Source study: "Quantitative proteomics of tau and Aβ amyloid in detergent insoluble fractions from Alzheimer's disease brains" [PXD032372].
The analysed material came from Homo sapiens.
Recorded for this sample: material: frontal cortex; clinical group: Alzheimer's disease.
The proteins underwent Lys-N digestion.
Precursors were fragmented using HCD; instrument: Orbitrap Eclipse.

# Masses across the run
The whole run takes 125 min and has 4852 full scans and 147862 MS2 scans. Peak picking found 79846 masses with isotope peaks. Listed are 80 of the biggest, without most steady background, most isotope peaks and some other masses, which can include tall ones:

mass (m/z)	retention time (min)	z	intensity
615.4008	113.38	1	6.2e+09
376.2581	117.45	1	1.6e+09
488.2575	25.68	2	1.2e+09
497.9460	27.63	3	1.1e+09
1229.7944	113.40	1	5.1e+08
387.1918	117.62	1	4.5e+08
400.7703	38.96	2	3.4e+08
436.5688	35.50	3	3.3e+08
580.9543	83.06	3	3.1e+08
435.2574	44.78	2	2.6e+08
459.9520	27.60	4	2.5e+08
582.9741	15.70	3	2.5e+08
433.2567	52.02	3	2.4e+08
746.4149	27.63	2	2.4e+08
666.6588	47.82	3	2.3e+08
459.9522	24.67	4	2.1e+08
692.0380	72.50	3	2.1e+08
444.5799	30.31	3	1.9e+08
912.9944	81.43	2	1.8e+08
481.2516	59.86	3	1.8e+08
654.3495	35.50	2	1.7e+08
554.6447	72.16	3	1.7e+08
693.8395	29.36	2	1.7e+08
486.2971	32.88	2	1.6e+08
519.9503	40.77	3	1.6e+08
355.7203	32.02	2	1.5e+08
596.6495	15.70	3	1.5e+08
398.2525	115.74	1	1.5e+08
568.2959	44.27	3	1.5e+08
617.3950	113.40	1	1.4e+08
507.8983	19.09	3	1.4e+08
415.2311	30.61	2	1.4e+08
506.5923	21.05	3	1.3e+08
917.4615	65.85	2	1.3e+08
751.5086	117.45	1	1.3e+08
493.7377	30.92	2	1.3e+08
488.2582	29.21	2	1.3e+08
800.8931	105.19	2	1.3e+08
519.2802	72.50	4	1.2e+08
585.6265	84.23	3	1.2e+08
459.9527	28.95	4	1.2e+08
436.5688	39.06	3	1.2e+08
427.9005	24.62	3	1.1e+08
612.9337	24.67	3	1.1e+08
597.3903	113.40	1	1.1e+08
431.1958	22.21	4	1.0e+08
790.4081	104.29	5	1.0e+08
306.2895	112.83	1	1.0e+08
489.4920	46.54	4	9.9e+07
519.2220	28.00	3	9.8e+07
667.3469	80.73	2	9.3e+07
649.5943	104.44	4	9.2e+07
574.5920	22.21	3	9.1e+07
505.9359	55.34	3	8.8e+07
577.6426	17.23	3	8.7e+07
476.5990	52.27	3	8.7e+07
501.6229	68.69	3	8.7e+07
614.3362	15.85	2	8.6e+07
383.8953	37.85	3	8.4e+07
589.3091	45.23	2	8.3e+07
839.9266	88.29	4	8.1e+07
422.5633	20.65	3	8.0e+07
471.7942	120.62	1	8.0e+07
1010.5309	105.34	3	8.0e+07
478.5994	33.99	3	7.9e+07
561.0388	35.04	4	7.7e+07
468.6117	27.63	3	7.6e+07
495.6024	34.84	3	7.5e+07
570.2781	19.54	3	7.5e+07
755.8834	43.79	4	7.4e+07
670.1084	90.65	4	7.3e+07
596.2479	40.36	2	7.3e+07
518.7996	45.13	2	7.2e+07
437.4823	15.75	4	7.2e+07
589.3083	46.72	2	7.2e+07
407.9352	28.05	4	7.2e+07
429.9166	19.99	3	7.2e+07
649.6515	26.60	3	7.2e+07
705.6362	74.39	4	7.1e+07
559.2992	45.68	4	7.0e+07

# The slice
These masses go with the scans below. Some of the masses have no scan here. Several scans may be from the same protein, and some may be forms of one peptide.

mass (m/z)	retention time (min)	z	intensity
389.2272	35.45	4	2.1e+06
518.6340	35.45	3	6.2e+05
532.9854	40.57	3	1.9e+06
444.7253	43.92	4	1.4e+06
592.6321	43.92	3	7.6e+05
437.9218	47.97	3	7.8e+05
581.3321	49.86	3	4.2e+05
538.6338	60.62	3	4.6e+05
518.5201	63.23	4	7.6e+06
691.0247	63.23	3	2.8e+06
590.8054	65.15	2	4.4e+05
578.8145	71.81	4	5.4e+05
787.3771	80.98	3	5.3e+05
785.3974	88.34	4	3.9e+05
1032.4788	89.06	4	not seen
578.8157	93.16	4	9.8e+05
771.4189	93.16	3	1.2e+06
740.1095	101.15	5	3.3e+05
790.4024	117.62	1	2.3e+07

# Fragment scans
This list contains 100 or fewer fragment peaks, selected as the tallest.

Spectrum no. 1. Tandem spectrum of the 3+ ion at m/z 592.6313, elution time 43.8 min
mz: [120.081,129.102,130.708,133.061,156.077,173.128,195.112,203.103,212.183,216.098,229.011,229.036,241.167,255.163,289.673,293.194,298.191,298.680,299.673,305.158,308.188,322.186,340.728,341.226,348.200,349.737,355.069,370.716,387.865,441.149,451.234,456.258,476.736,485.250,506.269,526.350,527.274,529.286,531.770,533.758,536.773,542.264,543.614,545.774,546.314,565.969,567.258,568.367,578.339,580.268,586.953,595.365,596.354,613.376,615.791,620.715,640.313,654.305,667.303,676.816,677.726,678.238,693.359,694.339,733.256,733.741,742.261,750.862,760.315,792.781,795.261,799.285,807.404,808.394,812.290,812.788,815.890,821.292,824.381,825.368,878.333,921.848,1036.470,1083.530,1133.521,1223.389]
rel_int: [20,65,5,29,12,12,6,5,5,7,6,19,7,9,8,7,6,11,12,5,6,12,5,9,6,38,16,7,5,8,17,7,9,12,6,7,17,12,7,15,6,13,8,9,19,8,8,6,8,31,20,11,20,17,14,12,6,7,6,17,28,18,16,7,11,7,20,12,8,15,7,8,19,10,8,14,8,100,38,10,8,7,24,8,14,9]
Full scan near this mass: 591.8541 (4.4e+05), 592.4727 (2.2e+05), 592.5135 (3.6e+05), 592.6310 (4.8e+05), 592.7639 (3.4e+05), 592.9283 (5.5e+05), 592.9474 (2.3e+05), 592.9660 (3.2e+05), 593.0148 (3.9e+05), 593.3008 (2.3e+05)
Interpreted peaks: y2+ +RF = 322.186, y3+ +E = 451.234, y4+ +E = 580.268, y5+ +L = 693.359, y6+ +N = 807.404, y9+ +GGD = 1036.470, y10+ +P = 1133.521, y10++ = 567.258, y11++ +P = 615.791, y13++ +RN = 750.862, y14++ +F = 824.381, b4+ = 546.314, b6++ +PP = 370.716, b9++ +GGD = 485.250, b10+ +N = 1083.530, b10++ = 542.264, y2-NH3+ = 305.158, y14-NH3++ = 815.890, b4-NH3+ = 529.286, b9-NH3++ = 476.736, b10-NH3++ = 533.758, parent-NH3+++ = 586.953, F immonium = 120.081
Peptide call: KFRNPPGGDNLEERF
Match confidence: 0.99

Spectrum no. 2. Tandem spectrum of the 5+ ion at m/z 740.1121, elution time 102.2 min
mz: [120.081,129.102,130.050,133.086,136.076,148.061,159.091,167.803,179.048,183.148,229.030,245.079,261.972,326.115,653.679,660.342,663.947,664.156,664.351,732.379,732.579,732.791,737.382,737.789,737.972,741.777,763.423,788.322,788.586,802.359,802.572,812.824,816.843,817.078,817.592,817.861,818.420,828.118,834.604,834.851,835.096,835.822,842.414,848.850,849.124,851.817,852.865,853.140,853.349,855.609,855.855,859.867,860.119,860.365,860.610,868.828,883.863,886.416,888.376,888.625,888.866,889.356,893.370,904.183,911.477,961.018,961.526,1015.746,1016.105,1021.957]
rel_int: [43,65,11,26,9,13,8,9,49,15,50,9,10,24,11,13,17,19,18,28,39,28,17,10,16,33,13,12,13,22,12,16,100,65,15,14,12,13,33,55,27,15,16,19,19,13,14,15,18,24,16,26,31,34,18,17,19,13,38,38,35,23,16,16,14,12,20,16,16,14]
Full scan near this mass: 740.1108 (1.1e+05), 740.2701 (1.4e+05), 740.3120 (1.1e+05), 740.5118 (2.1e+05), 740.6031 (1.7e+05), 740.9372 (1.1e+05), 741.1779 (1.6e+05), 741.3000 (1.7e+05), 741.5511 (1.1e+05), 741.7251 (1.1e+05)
Interpreted peaks: no ion series assigned
Peptide call: no peptide assigned

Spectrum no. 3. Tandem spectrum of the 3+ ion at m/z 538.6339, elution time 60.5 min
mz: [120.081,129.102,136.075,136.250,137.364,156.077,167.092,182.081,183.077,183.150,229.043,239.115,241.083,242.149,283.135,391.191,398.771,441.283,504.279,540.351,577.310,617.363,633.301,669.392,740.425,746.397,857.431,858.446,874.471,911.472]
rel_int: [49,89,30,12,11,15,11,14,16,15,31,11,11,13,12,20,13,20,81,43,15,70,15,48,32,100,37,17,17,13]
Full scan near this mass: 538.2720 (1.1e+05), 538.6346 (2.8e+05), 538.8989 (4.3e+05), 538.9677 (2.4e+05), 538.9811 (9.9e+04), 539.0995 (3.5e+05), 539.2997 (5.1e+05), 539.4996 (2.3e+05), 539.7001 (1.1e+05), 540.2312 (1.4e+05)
Interpreted peaks: y3+ +RTD = 391.191, y4+ +L = 504.279, y5+ +I = 617.363, y6+ +E = 746.397, y7+ +Q = 874.471, b4+ = 441.283, b5+ +V = 540.351, b6+ +E = 669.392, b7+ +A = 740.425, y7-NH3+ = 857.431, b2-H2O++ = 120.081, internal QI = 242.149
Peptide call: KQIAVEAQEILRTD
Match confidence: 0.99

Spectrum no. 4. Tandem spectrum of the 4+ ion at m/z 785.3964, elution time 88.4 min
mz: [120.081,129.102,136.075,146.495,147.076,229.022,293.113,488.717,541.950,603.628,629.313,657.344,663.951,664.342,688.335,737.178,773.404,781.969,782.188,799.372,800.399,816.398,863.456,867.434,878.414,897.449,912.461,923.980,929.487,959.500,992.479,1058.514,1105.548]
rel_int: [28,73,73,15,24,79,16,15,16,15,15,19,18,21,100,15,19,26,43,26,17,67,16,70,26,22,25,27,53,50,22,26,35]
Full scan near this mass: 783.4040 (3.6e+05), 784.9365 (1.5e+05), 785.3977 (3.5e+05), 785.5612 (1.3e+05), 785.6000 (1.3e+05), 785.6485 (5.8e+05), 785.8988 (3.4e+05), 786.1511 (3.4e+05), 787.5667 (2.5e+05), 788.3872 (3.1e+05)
Interpreted peaks: y1+ +Q = 147.076, y6+ = 688.335, y7+ +Q = 816.398, y8+ +L = 929.487, y9+ +E = 1058.514, b8+ = 878.414, b9+ +N = 992.479, b10+ +I = 1105.548, b16++ = 867.434, b17++ +L = 923.980, b18++ +A = 959.500, b25+++ = 912.461, y7-NH3+ = 799.372, internal YE = 293.113, F immonium = 120.081, Y immonium = 136.075
Peptide call: KSAFSEEVNIKTAEAQLAYELQGAREQQ
Match confidence: 0.90

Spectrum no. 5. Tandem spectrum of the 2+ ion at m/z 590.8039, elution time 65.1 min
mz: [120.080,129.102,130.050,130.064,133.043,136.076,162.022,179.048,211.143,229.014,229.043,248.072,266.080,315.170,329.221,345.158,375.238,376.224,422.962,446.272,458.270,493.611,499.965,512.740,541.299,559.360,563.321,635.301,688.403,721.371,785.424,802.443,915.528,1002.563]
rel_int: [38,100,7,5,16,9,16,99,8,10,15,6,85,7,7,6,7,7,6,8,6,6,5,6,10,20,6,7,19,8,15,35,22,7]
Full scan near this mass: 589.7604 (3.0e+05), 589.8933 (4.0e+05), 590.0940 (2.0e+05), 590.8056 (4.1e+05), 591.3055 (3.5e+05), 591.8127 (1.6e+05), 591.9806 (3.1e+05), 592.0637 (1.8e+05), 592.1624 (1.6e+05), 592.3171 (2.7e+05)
Interpreted peaks: y1+ +C[Carbamidomethyl] = 179.048, y2+ +S = 266.080, b3+ +KFV = 375.238, b4+ +A = 446.272, b5+ +L = 559.360, b6+ +E = 688.403, b7+ +N = 802.443, b8+ +I = 915.528, b8++ = 458.270, b9+ +S = 1002.563, y2-H2O+ = 248.072, b7-NH3+ = 785.424, F immonium = 120.080, C(cam) immonium = 133.043
Peptide call: KFVALENISC[Carbamidomethyl]
Match confidence: 0.99

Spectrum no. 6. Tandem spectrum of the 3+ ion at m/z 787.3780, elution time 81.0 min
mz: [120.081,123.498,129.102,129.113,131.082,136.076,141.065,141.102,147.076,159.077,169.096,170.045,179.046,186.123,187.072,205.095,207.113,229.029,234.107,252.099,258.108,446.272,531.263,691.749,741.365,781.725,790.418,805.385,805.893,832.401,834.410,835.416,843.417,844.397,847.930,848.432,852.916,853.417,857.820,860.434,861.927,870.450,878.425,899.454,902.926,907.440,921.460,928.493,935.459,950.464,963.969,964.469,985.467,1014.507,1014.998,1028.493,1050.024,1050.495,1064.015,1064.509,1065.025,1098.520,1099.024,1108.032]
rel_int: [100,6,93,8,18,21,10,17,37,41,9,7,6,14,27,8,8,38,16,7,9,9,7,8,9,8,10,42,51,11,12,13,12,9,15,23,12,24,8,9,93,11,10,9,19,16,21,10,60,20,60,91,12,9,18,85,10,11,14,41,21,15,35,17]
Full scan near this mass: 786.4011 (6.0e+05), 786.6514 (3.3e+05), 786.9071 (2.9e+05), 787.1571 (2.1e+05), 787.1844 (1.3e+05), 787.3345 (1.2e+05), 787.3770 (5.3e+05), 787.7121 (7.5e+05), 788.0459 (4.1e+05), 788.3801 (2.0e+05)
Interpreted peaks: y2+ +AG = 147.076, y3+ +S = 234.107, b2+ +KG = 186.123, b4+ +LF = 446.272, b15++ = 805.385, b16++ +L = 861.927, b17++ +F = 935.459, b18++ +G = 963.969, b19++ +E = 1028.493, b20++ +A = 1064.015, b2-NH3+ = 169.096, b3-H2O++ = 141.102, b16-H2O++ = 852.916, b16-NH3++ = 853.417, b21-H2O++ = 1098.520, b21-NH3++ = 1099.024, internal AS-CO = 131.082, internal AS-H2O = 141.065, internal AS = 159.077, internal GE = 187.072, internal FG = 205.095, internal GEA = 258.108, F immonium = 120.081, R immonium = 129.113, b15++ isotope = 805.893, b18++ isotope = 964.469
Peptide call: KGLFGGSGQTFDREELFGEASAG
Match confidence: 0.90

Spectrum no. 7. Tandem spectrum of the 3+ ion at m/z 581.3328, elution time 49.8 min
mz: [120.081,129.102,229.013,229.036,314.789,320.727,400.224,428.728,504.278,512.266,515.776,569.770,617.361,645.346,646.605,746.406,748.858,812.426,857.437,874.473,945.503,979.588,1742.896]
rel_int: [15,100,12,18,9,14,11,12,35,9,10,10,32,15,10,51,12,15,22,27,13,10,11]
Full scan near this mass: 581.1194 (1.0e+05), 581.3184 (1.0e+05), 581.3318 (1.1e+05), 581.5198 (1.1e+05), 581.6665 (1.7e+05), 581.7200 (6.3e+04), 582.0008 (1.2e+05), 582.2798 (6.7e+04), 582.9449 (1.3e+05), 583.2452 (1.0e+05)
Against scan 3, the neutral mass is about 128.10 Da heavier. The peaks in common include scan 3's y4+, y5+, y6+ and y7+.
Interpreted peaks: y4+ = 504.278, y5+ +I = 617.361, y6+ +E = 746.406, y7+ +Q = 874.473, y8+ +A = 945.503, b2++ +KK = 129.102, y7-NH3+ = 857.437, y7-H2O++ = 428.728
Peptide call: KKQIAVEAQEILRTD
Match confidence: 0.90

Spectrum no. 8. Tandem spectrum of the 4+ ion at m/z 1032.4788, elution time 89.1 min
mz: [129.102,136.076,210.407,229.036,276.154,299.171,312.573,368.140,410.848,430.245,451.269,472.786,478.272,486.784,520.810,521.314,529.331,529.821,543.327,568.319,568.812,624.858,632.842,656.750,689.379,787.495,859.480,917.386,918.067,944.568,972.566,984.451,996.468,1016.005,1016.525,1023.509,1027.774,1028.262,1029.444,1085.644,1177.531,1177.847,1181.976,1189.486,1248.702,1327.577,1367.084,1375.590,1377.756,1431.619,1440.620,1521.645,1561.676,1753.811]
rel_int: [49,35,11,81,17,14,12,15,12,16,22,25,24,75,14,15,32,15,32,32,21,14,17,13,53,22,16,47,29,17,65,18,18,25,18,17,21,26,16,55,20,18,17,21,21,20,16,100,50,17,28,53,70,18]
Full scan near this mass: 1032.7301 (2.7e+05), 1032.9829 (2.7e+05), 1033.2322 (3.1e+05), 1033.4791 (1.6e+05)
Interpreted peaks: y2+ +KE = 276.154, y13+ = 1561.676, y22++ = 1375.590, y22+++ = 917.386, y24++ +YE = 1521.645, b6+ = 787.495, b7++ +N = 451.269, b8+ +A = 972.566, b8++ = 486.784, b9+ +I = 1085.644, b9++ = 543.327, b10+ +Y = 1248.702, b10++ = 624.858, b11+ +E = 1377.756, b11++ = 689.379, y22-NH3++ = 1367.084, b8-NH3++ = 478.272, a8+ = 944.568, internal INA = 299.171, Y immonium = 136.076
Peptide call: KRFEIINAIYEPTEEEC[Carbamidomethyl]EWKPDEEDEISEELKE
Match confidence: 0.90

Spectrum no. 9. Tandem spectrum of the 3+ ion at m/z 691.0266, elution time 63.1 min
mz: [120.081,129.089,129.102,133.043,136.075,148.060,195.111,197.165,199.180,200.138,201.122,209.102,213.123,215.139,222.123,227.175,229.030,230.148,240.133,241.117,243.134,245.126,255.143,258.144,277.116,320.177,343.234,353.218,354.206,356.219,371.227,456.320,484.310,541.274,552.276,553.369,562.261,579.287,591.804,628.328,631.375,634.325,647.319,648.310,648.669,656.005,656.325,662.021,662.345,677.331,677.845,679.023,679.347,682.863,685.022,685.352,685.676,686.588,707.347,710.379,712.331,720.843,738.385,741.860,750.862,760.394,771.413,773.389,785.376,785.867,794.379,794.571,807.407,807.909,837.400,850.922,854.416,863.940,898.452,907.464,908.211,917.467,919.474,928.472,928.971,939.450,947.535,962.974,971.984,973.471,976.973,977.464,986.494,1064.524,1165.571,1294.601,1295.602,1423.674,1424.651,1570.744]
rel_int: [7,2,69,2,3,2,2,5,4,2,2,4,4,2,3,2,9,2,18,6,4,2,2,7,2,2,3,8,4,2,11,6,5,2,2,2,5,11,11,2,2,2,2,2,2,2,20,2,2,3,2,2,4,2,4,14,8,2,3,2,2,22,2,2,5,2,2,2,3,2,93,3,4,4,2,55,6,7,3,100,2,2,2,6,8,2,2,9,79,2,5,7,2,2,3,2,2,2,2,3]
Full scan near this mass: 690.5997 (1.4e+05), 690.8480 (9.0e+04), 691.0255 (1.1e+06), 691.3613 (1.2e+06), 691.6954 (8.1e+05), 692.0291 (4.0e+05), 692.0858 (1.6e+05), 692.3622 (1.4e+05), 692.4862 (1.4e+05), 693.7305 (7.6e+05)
Interpreted peaks: y5+ = 579.287, y6+ +Q = 707.347, y7+ +F = 854.416, y9++ +AR = 541.274, y10++ +T = 591.804, y11++ +E = 656.325, y12++ +E = 720.843, y13++ +F = 794.379, y14++ +I = 850.922, y15++ +L = 907.464, y16++ +E = 971.984, b2+ +KE = 258.144, b3+ +L = 371.227, b4+ +I = 484.310, b5+ +F = 631.375, b11++ = 682.863, y2-NH3+ = 245.126, y5-NH3+ = 562.261, y7-NH3+ = 837.400, y9-NH3+ = 1064.524, y10-NH3+ = 1165.571, y11-NH3+ = 1294.601, y11-H2O++ = 647.319, y12-NH3+ = 1423.674, y12-NH3++ = 712.331, y13-NH3+ = 1570.744, y13-H2O++ = 785.376, y13-NH3++ = 785.867, y15-H2O++ = 898.452, y16-H2O++ = 962.974, b2-H2O+ = 240.133, b2-NH3+ = 241.117, b3-H2O+ = 353.218, b3-NH3+ = 354.206, b8-NH3+ = 973.471, b12-NH3++ = 738.385, a2+ = 230.148, a3+ = 343.234, a4+ = 456.320, parent-H2O+++ = 685.022, parent-NH3+++ = 685.352, internal LI-CO = 199.180, internal EL-CO = 215.139, internal LI = 227.175, internal EL = 243.134, internal FE = 277.116, internal ELI = 356.219, F immonium = 120.081, Y immonium = 136.075, y11-NH3+ isotope = 1295.602
Peptide call: KELIFEETARFQPGYRS
Match confidence: 0.99

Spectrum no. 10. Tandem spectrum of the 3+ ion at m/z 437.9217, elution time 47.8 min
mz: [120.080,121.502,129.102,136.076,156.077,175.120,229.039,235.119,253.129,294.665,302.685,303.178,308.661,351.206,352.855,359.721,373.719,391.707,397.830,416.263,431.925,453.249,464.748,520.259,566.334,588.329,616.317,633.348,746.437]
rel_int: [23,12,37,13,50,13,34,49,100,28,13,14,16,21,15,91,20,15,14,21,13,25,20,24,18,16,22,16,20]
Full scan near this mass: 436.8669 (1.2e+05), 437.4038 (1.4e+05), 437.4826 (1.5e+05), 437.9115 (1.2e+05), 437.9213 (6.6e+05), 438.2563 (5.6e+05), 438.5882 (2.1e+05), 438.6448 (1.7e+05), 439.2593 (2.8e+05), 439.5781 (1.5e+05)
Interpreted peaks: y1+ +H = 156.077, y2+ +P = 253.129, y4+ +SL = 453.249, y5+ +L = 566.334, b5+ = 633.348, b6+ +L = 746.437, b6++ = 373.719, y2-H2O+ = 235.119, b5-NH3+ = 616.317, b5-NH3++ = 308.661, parent-H2O+++ = 431.925, Y immonium = 136.076
Peptide call: KARNYLLSLPH
Match confidence: 0.99

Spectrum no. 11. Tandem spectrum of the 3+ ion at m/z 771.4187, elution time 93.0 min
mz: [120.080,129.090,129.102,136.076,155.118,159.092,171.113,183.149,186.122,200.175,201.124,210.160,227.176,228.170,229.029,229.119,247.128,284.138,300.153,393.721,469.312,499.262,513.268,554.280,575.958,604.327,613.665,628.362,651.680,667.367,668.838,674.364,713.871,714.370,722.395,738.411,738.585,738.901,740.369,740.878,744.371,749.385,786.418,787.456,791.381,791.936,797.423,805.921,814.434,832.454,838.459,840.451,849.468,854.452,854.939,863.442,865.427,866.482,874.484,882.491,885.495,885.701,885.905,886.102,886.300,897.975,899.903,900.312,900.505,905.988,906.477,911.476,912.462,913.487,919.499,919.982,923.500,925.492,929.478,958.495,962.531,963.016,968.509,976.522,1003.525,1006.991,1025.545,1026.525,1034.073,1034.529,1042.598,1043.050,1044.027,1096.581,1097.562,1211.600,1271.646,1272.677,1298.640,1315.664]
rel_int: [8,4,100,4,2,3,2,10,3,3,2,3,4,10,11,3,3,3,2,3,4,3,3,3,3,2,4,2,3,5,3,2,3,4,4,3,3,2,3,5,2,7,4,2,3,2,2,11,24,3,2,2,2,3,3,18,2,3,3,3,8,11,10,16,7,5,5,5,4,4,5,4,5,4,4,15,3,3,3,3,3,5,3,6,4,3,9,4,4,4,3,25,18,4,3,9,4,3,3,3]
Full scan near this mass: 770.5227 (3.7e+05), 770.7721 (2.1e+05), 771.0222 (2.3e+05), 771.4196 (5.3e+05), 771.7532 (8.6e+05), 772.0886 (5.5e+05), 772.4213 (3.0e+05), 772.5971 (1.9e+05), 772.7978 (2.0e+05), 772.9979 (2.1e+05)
Interpreted peaks: y2+ +LD = 247.128, y7+ = 787.456, y8+ +S = 874.484, y12+ = 1271.646, y18++ = 1043.050, b2+ +KV = 228.170, b16++ = 919.499, y2-H2O+ = 229.119, y18-NH3++ = 1034.529, b2-H2O+ = 210.160, b15-NH3++ = 854.452, b17-NH3++ = 968.509, a2+ = 200.175, F immonium = 120.080, W immonium = 159.092
Peptide call: KVPWNRLFPNADSKALDLLD
Match confidence: 0.90

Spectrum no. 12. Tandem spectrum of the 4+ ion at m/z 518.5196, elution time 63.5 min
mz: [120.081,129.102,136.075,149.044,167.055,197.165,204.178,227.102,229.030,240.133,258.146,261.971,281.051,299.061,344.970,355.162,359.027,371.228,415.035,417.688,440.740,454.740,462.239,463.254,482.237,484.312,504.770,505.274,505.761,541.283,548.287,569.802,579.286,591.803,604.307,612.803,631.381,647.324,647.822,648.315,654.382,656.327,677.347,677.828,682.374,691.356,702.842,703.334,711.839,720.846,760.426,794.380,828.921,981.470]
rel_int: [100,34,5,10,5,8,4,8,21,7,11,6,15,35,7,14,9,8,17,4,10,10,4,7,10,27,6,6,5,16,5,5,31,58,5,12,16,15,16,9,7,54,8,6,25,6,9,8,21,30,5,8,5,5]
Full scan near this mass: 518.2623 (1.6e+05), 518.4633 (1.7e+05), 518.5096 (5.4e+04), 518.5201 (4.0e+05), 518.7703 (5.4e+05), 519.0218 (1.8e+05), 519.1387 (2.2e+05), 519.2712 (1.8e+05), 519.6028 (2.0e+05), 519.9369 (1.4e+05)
Same neutral mass as scan 9, in a different charge state and at about the same time. The peaks in common include scan 9's b4+, b5+, y5+, y9++, y10++, y11++, y12++ and y13++.
Interpreted peaks: y4+ = 482.237, y5+ +P = 579.286, y8++ +RFQ = 505.761, y9++ +A = 541.283, y10++ +T = 591.803, y11++ +E = 656.327, y12++ +E = 720.846, y13++ +F = 794.380, b2+ +KE = 258.146, b3+ +L = 371.228, b4+ +I = 484.312, b5+ +F = 631.381, b6+ +E = 760.426, y11-H2O++ = 647.324, y12-H2O++ = 711.839, b2-H2O+ = 240.133, F immonium = 120.081, Y immonium = 136.075, y11-H2O++ isotope = 647.822
Peptide call: KELIFEETARFQPGYRS
Match confidence: 0.99

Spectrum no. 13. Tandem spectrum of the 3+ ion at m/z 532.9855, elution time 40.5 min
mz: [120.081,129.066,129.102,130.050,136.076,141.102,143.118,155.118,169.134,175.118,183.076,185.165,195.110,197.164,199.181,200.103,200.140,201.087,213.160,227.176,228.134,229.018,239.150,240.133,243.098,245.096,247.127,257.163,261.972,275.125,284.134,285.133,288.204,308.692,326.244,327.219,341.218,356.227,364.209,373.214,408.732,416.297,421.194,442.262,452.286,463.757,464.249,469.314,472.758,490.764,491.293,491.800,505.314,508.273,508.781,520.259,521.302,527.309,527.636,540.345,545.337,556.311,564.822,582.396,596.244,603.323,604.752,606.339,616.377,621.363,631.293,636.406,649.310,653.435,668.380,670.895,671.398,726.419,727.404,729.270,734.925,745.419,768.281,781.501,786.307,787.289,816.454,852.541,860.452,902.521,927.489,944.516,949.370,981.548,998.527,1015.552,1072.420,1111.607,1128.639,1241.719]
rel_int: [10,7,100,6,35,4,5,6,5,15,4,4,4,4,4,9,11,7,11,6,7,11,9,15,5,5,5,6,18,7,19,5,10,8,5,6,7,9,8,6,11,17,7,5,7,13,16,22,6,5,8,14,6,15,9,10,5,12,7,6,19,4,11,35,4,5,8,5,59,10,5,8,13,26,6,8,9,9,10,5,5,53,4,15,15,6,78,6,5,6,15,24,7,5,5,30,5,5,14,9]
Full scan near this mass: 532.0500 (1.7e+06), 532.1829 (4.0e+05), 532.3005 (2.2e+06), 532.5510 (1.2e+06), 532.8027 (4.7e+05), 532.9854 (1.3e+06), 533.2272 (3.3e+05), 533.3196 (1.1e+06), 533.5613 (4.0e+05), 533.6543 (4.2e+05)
Interpreted peaks: y1+ +R = 175.118, y2+ +I = 288.204, y3+ +K = 416.297, y4+ +E = 545.337, y5+ +A = 616.377, y5++ = 308.692, y6+ +E = 745.419, y6++ = 373.214, y7+ +A = 816.454, y7++ = 408.732, y8+ +Q = 944.516, y8++ = 472.758, y9+ +A = 1015.552, y9++ = 508.273, y10+ +L = 1128.639, y10++ = 564.822, y11+ +L = 1241.719, y11++ = 621.363, y12++ +V = 670.895, y13++ +Q = 734.925, b2+ +KQ = 257.163, b3+ +V = 356.227, b4+ +L = 469.314, b5+ +L = 582.396, b6+ +A = 653.435, b6++ = 327.219, b7+ +Q = 781.501, b8+ +A = 852.541, b9++ +E = 491.293, y3-NH3++ = 200.140, y6-H2O+ = 727.404, y6-H2O++ = 364.209, y8-NH3+ = 927.489, y8-H2O++ = 463.757, y8-NH3++ = 464.249, y9-NH3+ = 998.527, y10-NH3+ = 1111.607, y10-NH3++ = 556.311, y13-NH3++ = 726.419, b2-H2O+ = 239.150, b2-NH3+ = 240.133, b2-H2O++ = 120.081, b4-NH3+ = 452.286, b6-NH3+ = 636.406, parent-NH3+++ = 527.309, internal AE-H2O = 183.076, internal VL-CO = 185.165, internal LL-CO = 199.181, internal AQ = 200.103, internal AE = 201.087, internal VL = 213.160, internal LL = 227.176, internal QV = 228.134, internal VLL = 326.244, internal QVL = 341.218, internal AEKI = 442.262, y12++ isotope = 671.398
Peptide call: KQVLLAQAEAEKIR
Match confidence: 0.99

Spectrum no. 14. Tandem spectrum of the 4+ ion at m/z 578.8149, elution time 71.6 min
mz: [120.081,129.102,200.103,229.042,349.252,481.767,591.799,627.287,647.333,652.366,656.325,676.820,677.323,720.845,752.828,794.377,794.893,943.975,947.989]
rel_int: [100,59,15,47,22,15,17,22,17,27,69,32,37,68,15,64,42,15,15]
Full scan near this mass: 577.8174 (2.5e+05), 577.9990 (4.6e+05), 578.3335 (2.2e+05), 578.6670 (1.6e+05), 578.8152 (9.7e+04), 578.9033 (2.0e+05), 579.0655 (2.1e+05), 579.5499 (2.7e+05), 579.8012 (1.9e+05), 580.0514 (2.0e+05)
Compared with scan 9, this peptide measures about 241.17 Da heavier. Recurring here: that scan's y10++, y11++, y12++ and y13++.
Interpreted peaks: y10++ = 591.799, y11++ +E = 656.325, y12++ +E = 720.845, y13++ +F = 794.377, F immonium = 120.081
Peptide call: KLKELIFEETARFQPGYRS
Match confidence: 0.60

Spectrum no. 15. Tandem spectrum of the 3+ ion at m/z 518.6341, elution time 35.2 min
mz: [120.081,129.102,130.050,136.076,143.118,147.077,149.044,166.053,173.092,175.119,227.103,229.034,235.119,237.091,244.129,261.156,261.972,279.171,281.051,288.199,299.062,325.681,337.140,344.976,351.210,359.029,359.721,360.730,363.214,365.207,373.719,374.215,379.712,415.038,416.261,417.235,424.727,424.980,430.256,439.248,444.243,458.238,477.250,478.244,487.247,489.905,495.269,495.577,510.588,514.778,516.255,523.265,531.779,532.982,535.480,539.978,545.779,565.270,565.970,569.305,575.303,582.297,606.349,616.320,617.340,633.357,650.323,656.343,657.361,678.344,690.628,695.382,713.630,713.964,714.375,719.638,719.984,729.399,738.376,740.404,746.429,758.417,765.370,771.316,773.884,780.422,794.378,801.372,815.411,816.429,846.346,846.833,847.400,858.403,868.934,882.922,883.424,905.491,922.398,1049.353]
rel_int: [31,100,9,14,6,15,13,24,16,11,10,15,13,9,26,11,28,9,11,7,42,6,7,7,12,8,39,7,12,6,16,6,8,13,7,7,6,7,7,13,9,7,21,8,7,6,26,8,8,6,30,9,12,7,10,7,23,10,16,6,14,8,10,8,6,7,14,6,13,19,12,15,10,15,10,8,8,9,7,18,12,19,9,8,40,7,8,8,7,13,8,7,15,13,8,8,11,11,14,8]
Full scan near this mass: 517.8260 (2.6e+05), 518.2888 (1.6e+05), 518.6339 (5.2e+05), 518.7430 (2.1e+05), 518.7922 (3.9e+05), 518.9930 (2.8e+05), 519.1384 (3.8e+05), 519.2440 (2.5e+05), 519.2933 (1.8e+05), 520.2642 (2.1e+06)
Against scan 10, this peptide measures about 242.14 Da heavier. Recurring here: that scan's b5+, b6+ and b6++. Moved by the same mass: scan 10's y2+ to 495.269 (y4+ here), y4+ to 695.382 (y6+ here).
Interpreted peaks: y2+ +KN = 261.156, y4+ +PH = 495.269, y6+ +SL = 695.382, b5+ = 633.357, b6+ +L = 746.429, b6++ = 373.719, b7++ +L = 430.256, y2-NH3+ = 244.129, y4-NH3+ = 478.244, b5-NH3+ = 616.320, b6-NH3+ = 729.399, b6-NH3++ = 365.207, Y immonium = 136.076
Peptide call: KARNYLLSLPHKN
Match confidence: 0.90

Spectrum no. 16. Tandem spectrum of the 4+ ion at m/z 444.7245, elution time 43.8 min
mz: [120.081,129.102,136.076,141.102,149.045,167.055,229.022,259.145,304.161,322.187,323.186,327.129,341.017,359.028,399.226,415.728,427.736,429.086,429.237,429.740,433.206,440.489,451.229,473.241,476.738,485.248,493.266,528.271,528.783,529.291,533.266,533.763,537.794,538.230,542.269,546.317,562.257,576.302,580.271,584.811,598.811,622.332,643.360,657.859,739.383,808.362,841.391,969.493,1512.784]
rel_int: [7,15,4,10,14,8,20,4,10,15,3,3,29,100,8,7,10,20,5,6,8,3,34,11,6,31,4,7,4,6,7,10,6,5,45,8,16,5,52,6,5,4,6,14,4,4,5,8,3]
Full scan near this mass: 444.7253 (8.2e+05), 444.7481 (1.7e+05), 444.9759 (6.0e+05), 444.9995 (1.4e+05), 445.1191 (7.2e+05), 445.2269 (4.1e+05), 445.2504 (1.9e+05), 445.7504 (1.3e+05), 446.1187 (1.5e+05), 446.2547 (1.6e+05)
The same neutral mass as scan 1, in a different charge state and at about the same time. The peaks in common include scan 1's b4+, b9++, b10++, y2+, y3+ and y4+.
Interpreted peaks: y2+ +RF = 322.187, y3+ +E = 451.229, y4+ +E = 580.271, b4+ = 546.317, b5+ +P = 643.360, b7++ +PG = 399.226, b8++ +G = 427.736, b9+ +D = 969.493, b9++ = 485.248, b10++ +N = 542.269, b11++ +L = 598.811, y4-H2O+ = 562.257, b2-NH3+ = 259.145, b4-NH3+ = 529.291, b9-NH3++ = 476.738, b10-H2O++ = 533.266, b10-NH3++ = 533.763, internal PGGD = 327.129, F immonium = 120.081
Peptide call: KFRNPPGGDNLEERF
Match confidence: 0.99

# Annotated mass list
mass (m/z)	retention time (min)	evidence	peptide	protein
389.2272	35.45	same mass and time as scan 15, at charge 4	KARNYLLSLPHKN	MAPK1
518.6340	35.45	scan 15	KARNYLLSLPHKN	MAPK1
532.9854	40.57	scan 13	KQVLLAQAEAEKIR	FLOT2
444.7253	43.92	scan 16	KFRNPPGGDNLEERF	TMEM30A
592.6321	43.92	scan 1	KFRNPPGGDNLEERF	TMEM30A
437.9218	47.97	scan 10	KARNYLLSLPH	MAPK1
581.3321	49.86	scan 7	KKQIAVEAQEILRTD	FLOT2
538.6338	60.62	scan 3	KQIAVEAQEILRTD	FLOT2
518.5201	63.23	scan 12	KELIFEETARFQPGYRS	MAPK1
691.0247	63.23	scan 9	KELIFEETARFQPGYRS	MAPK1
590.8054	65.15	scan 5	KFVALENISC[Carbamidomethyl]	NPLOC4
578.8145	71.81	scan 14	KLKELIFEETARFQPGYRS (uncertain)	MAPK1, if the peptide is right
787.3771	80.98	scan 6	KGLFGGSGQTFDREELFGEASAG	STXBP5L
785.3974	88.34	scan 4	KSAFSEEVNIKTAEAQLAYELQGAREQQ	FLOT2
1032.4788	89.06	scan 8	KRFEIINAIYEPTEEEC[Carbamidomethyl]EWKPDEEDEISEELKE	NAP1L1
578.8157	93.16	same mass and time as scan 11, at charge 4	KVPWNRLFPNADSKALDLLD	MAPK1
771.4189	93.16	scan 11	KVPWNRLFPNADSKALDLLD	MAPK1
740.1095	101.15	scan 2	no label	-
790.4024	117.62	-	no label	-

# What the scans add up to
- Scans 3, 4, 7 and 13: 4 peptides of Flotillin-2 (FLOT2, Q14254). These scans cover residues 223-250, 265-279 and 307-320 of its 428 residues.
- Scans 9, 10, 11, 12 and 15: 4 peptides of Mitogen-activated protein kinase 1 (MAPK1, P28482). These scans cover residues 259-291 and 344-360 of its 360 residues. Scan 14 may belong here too.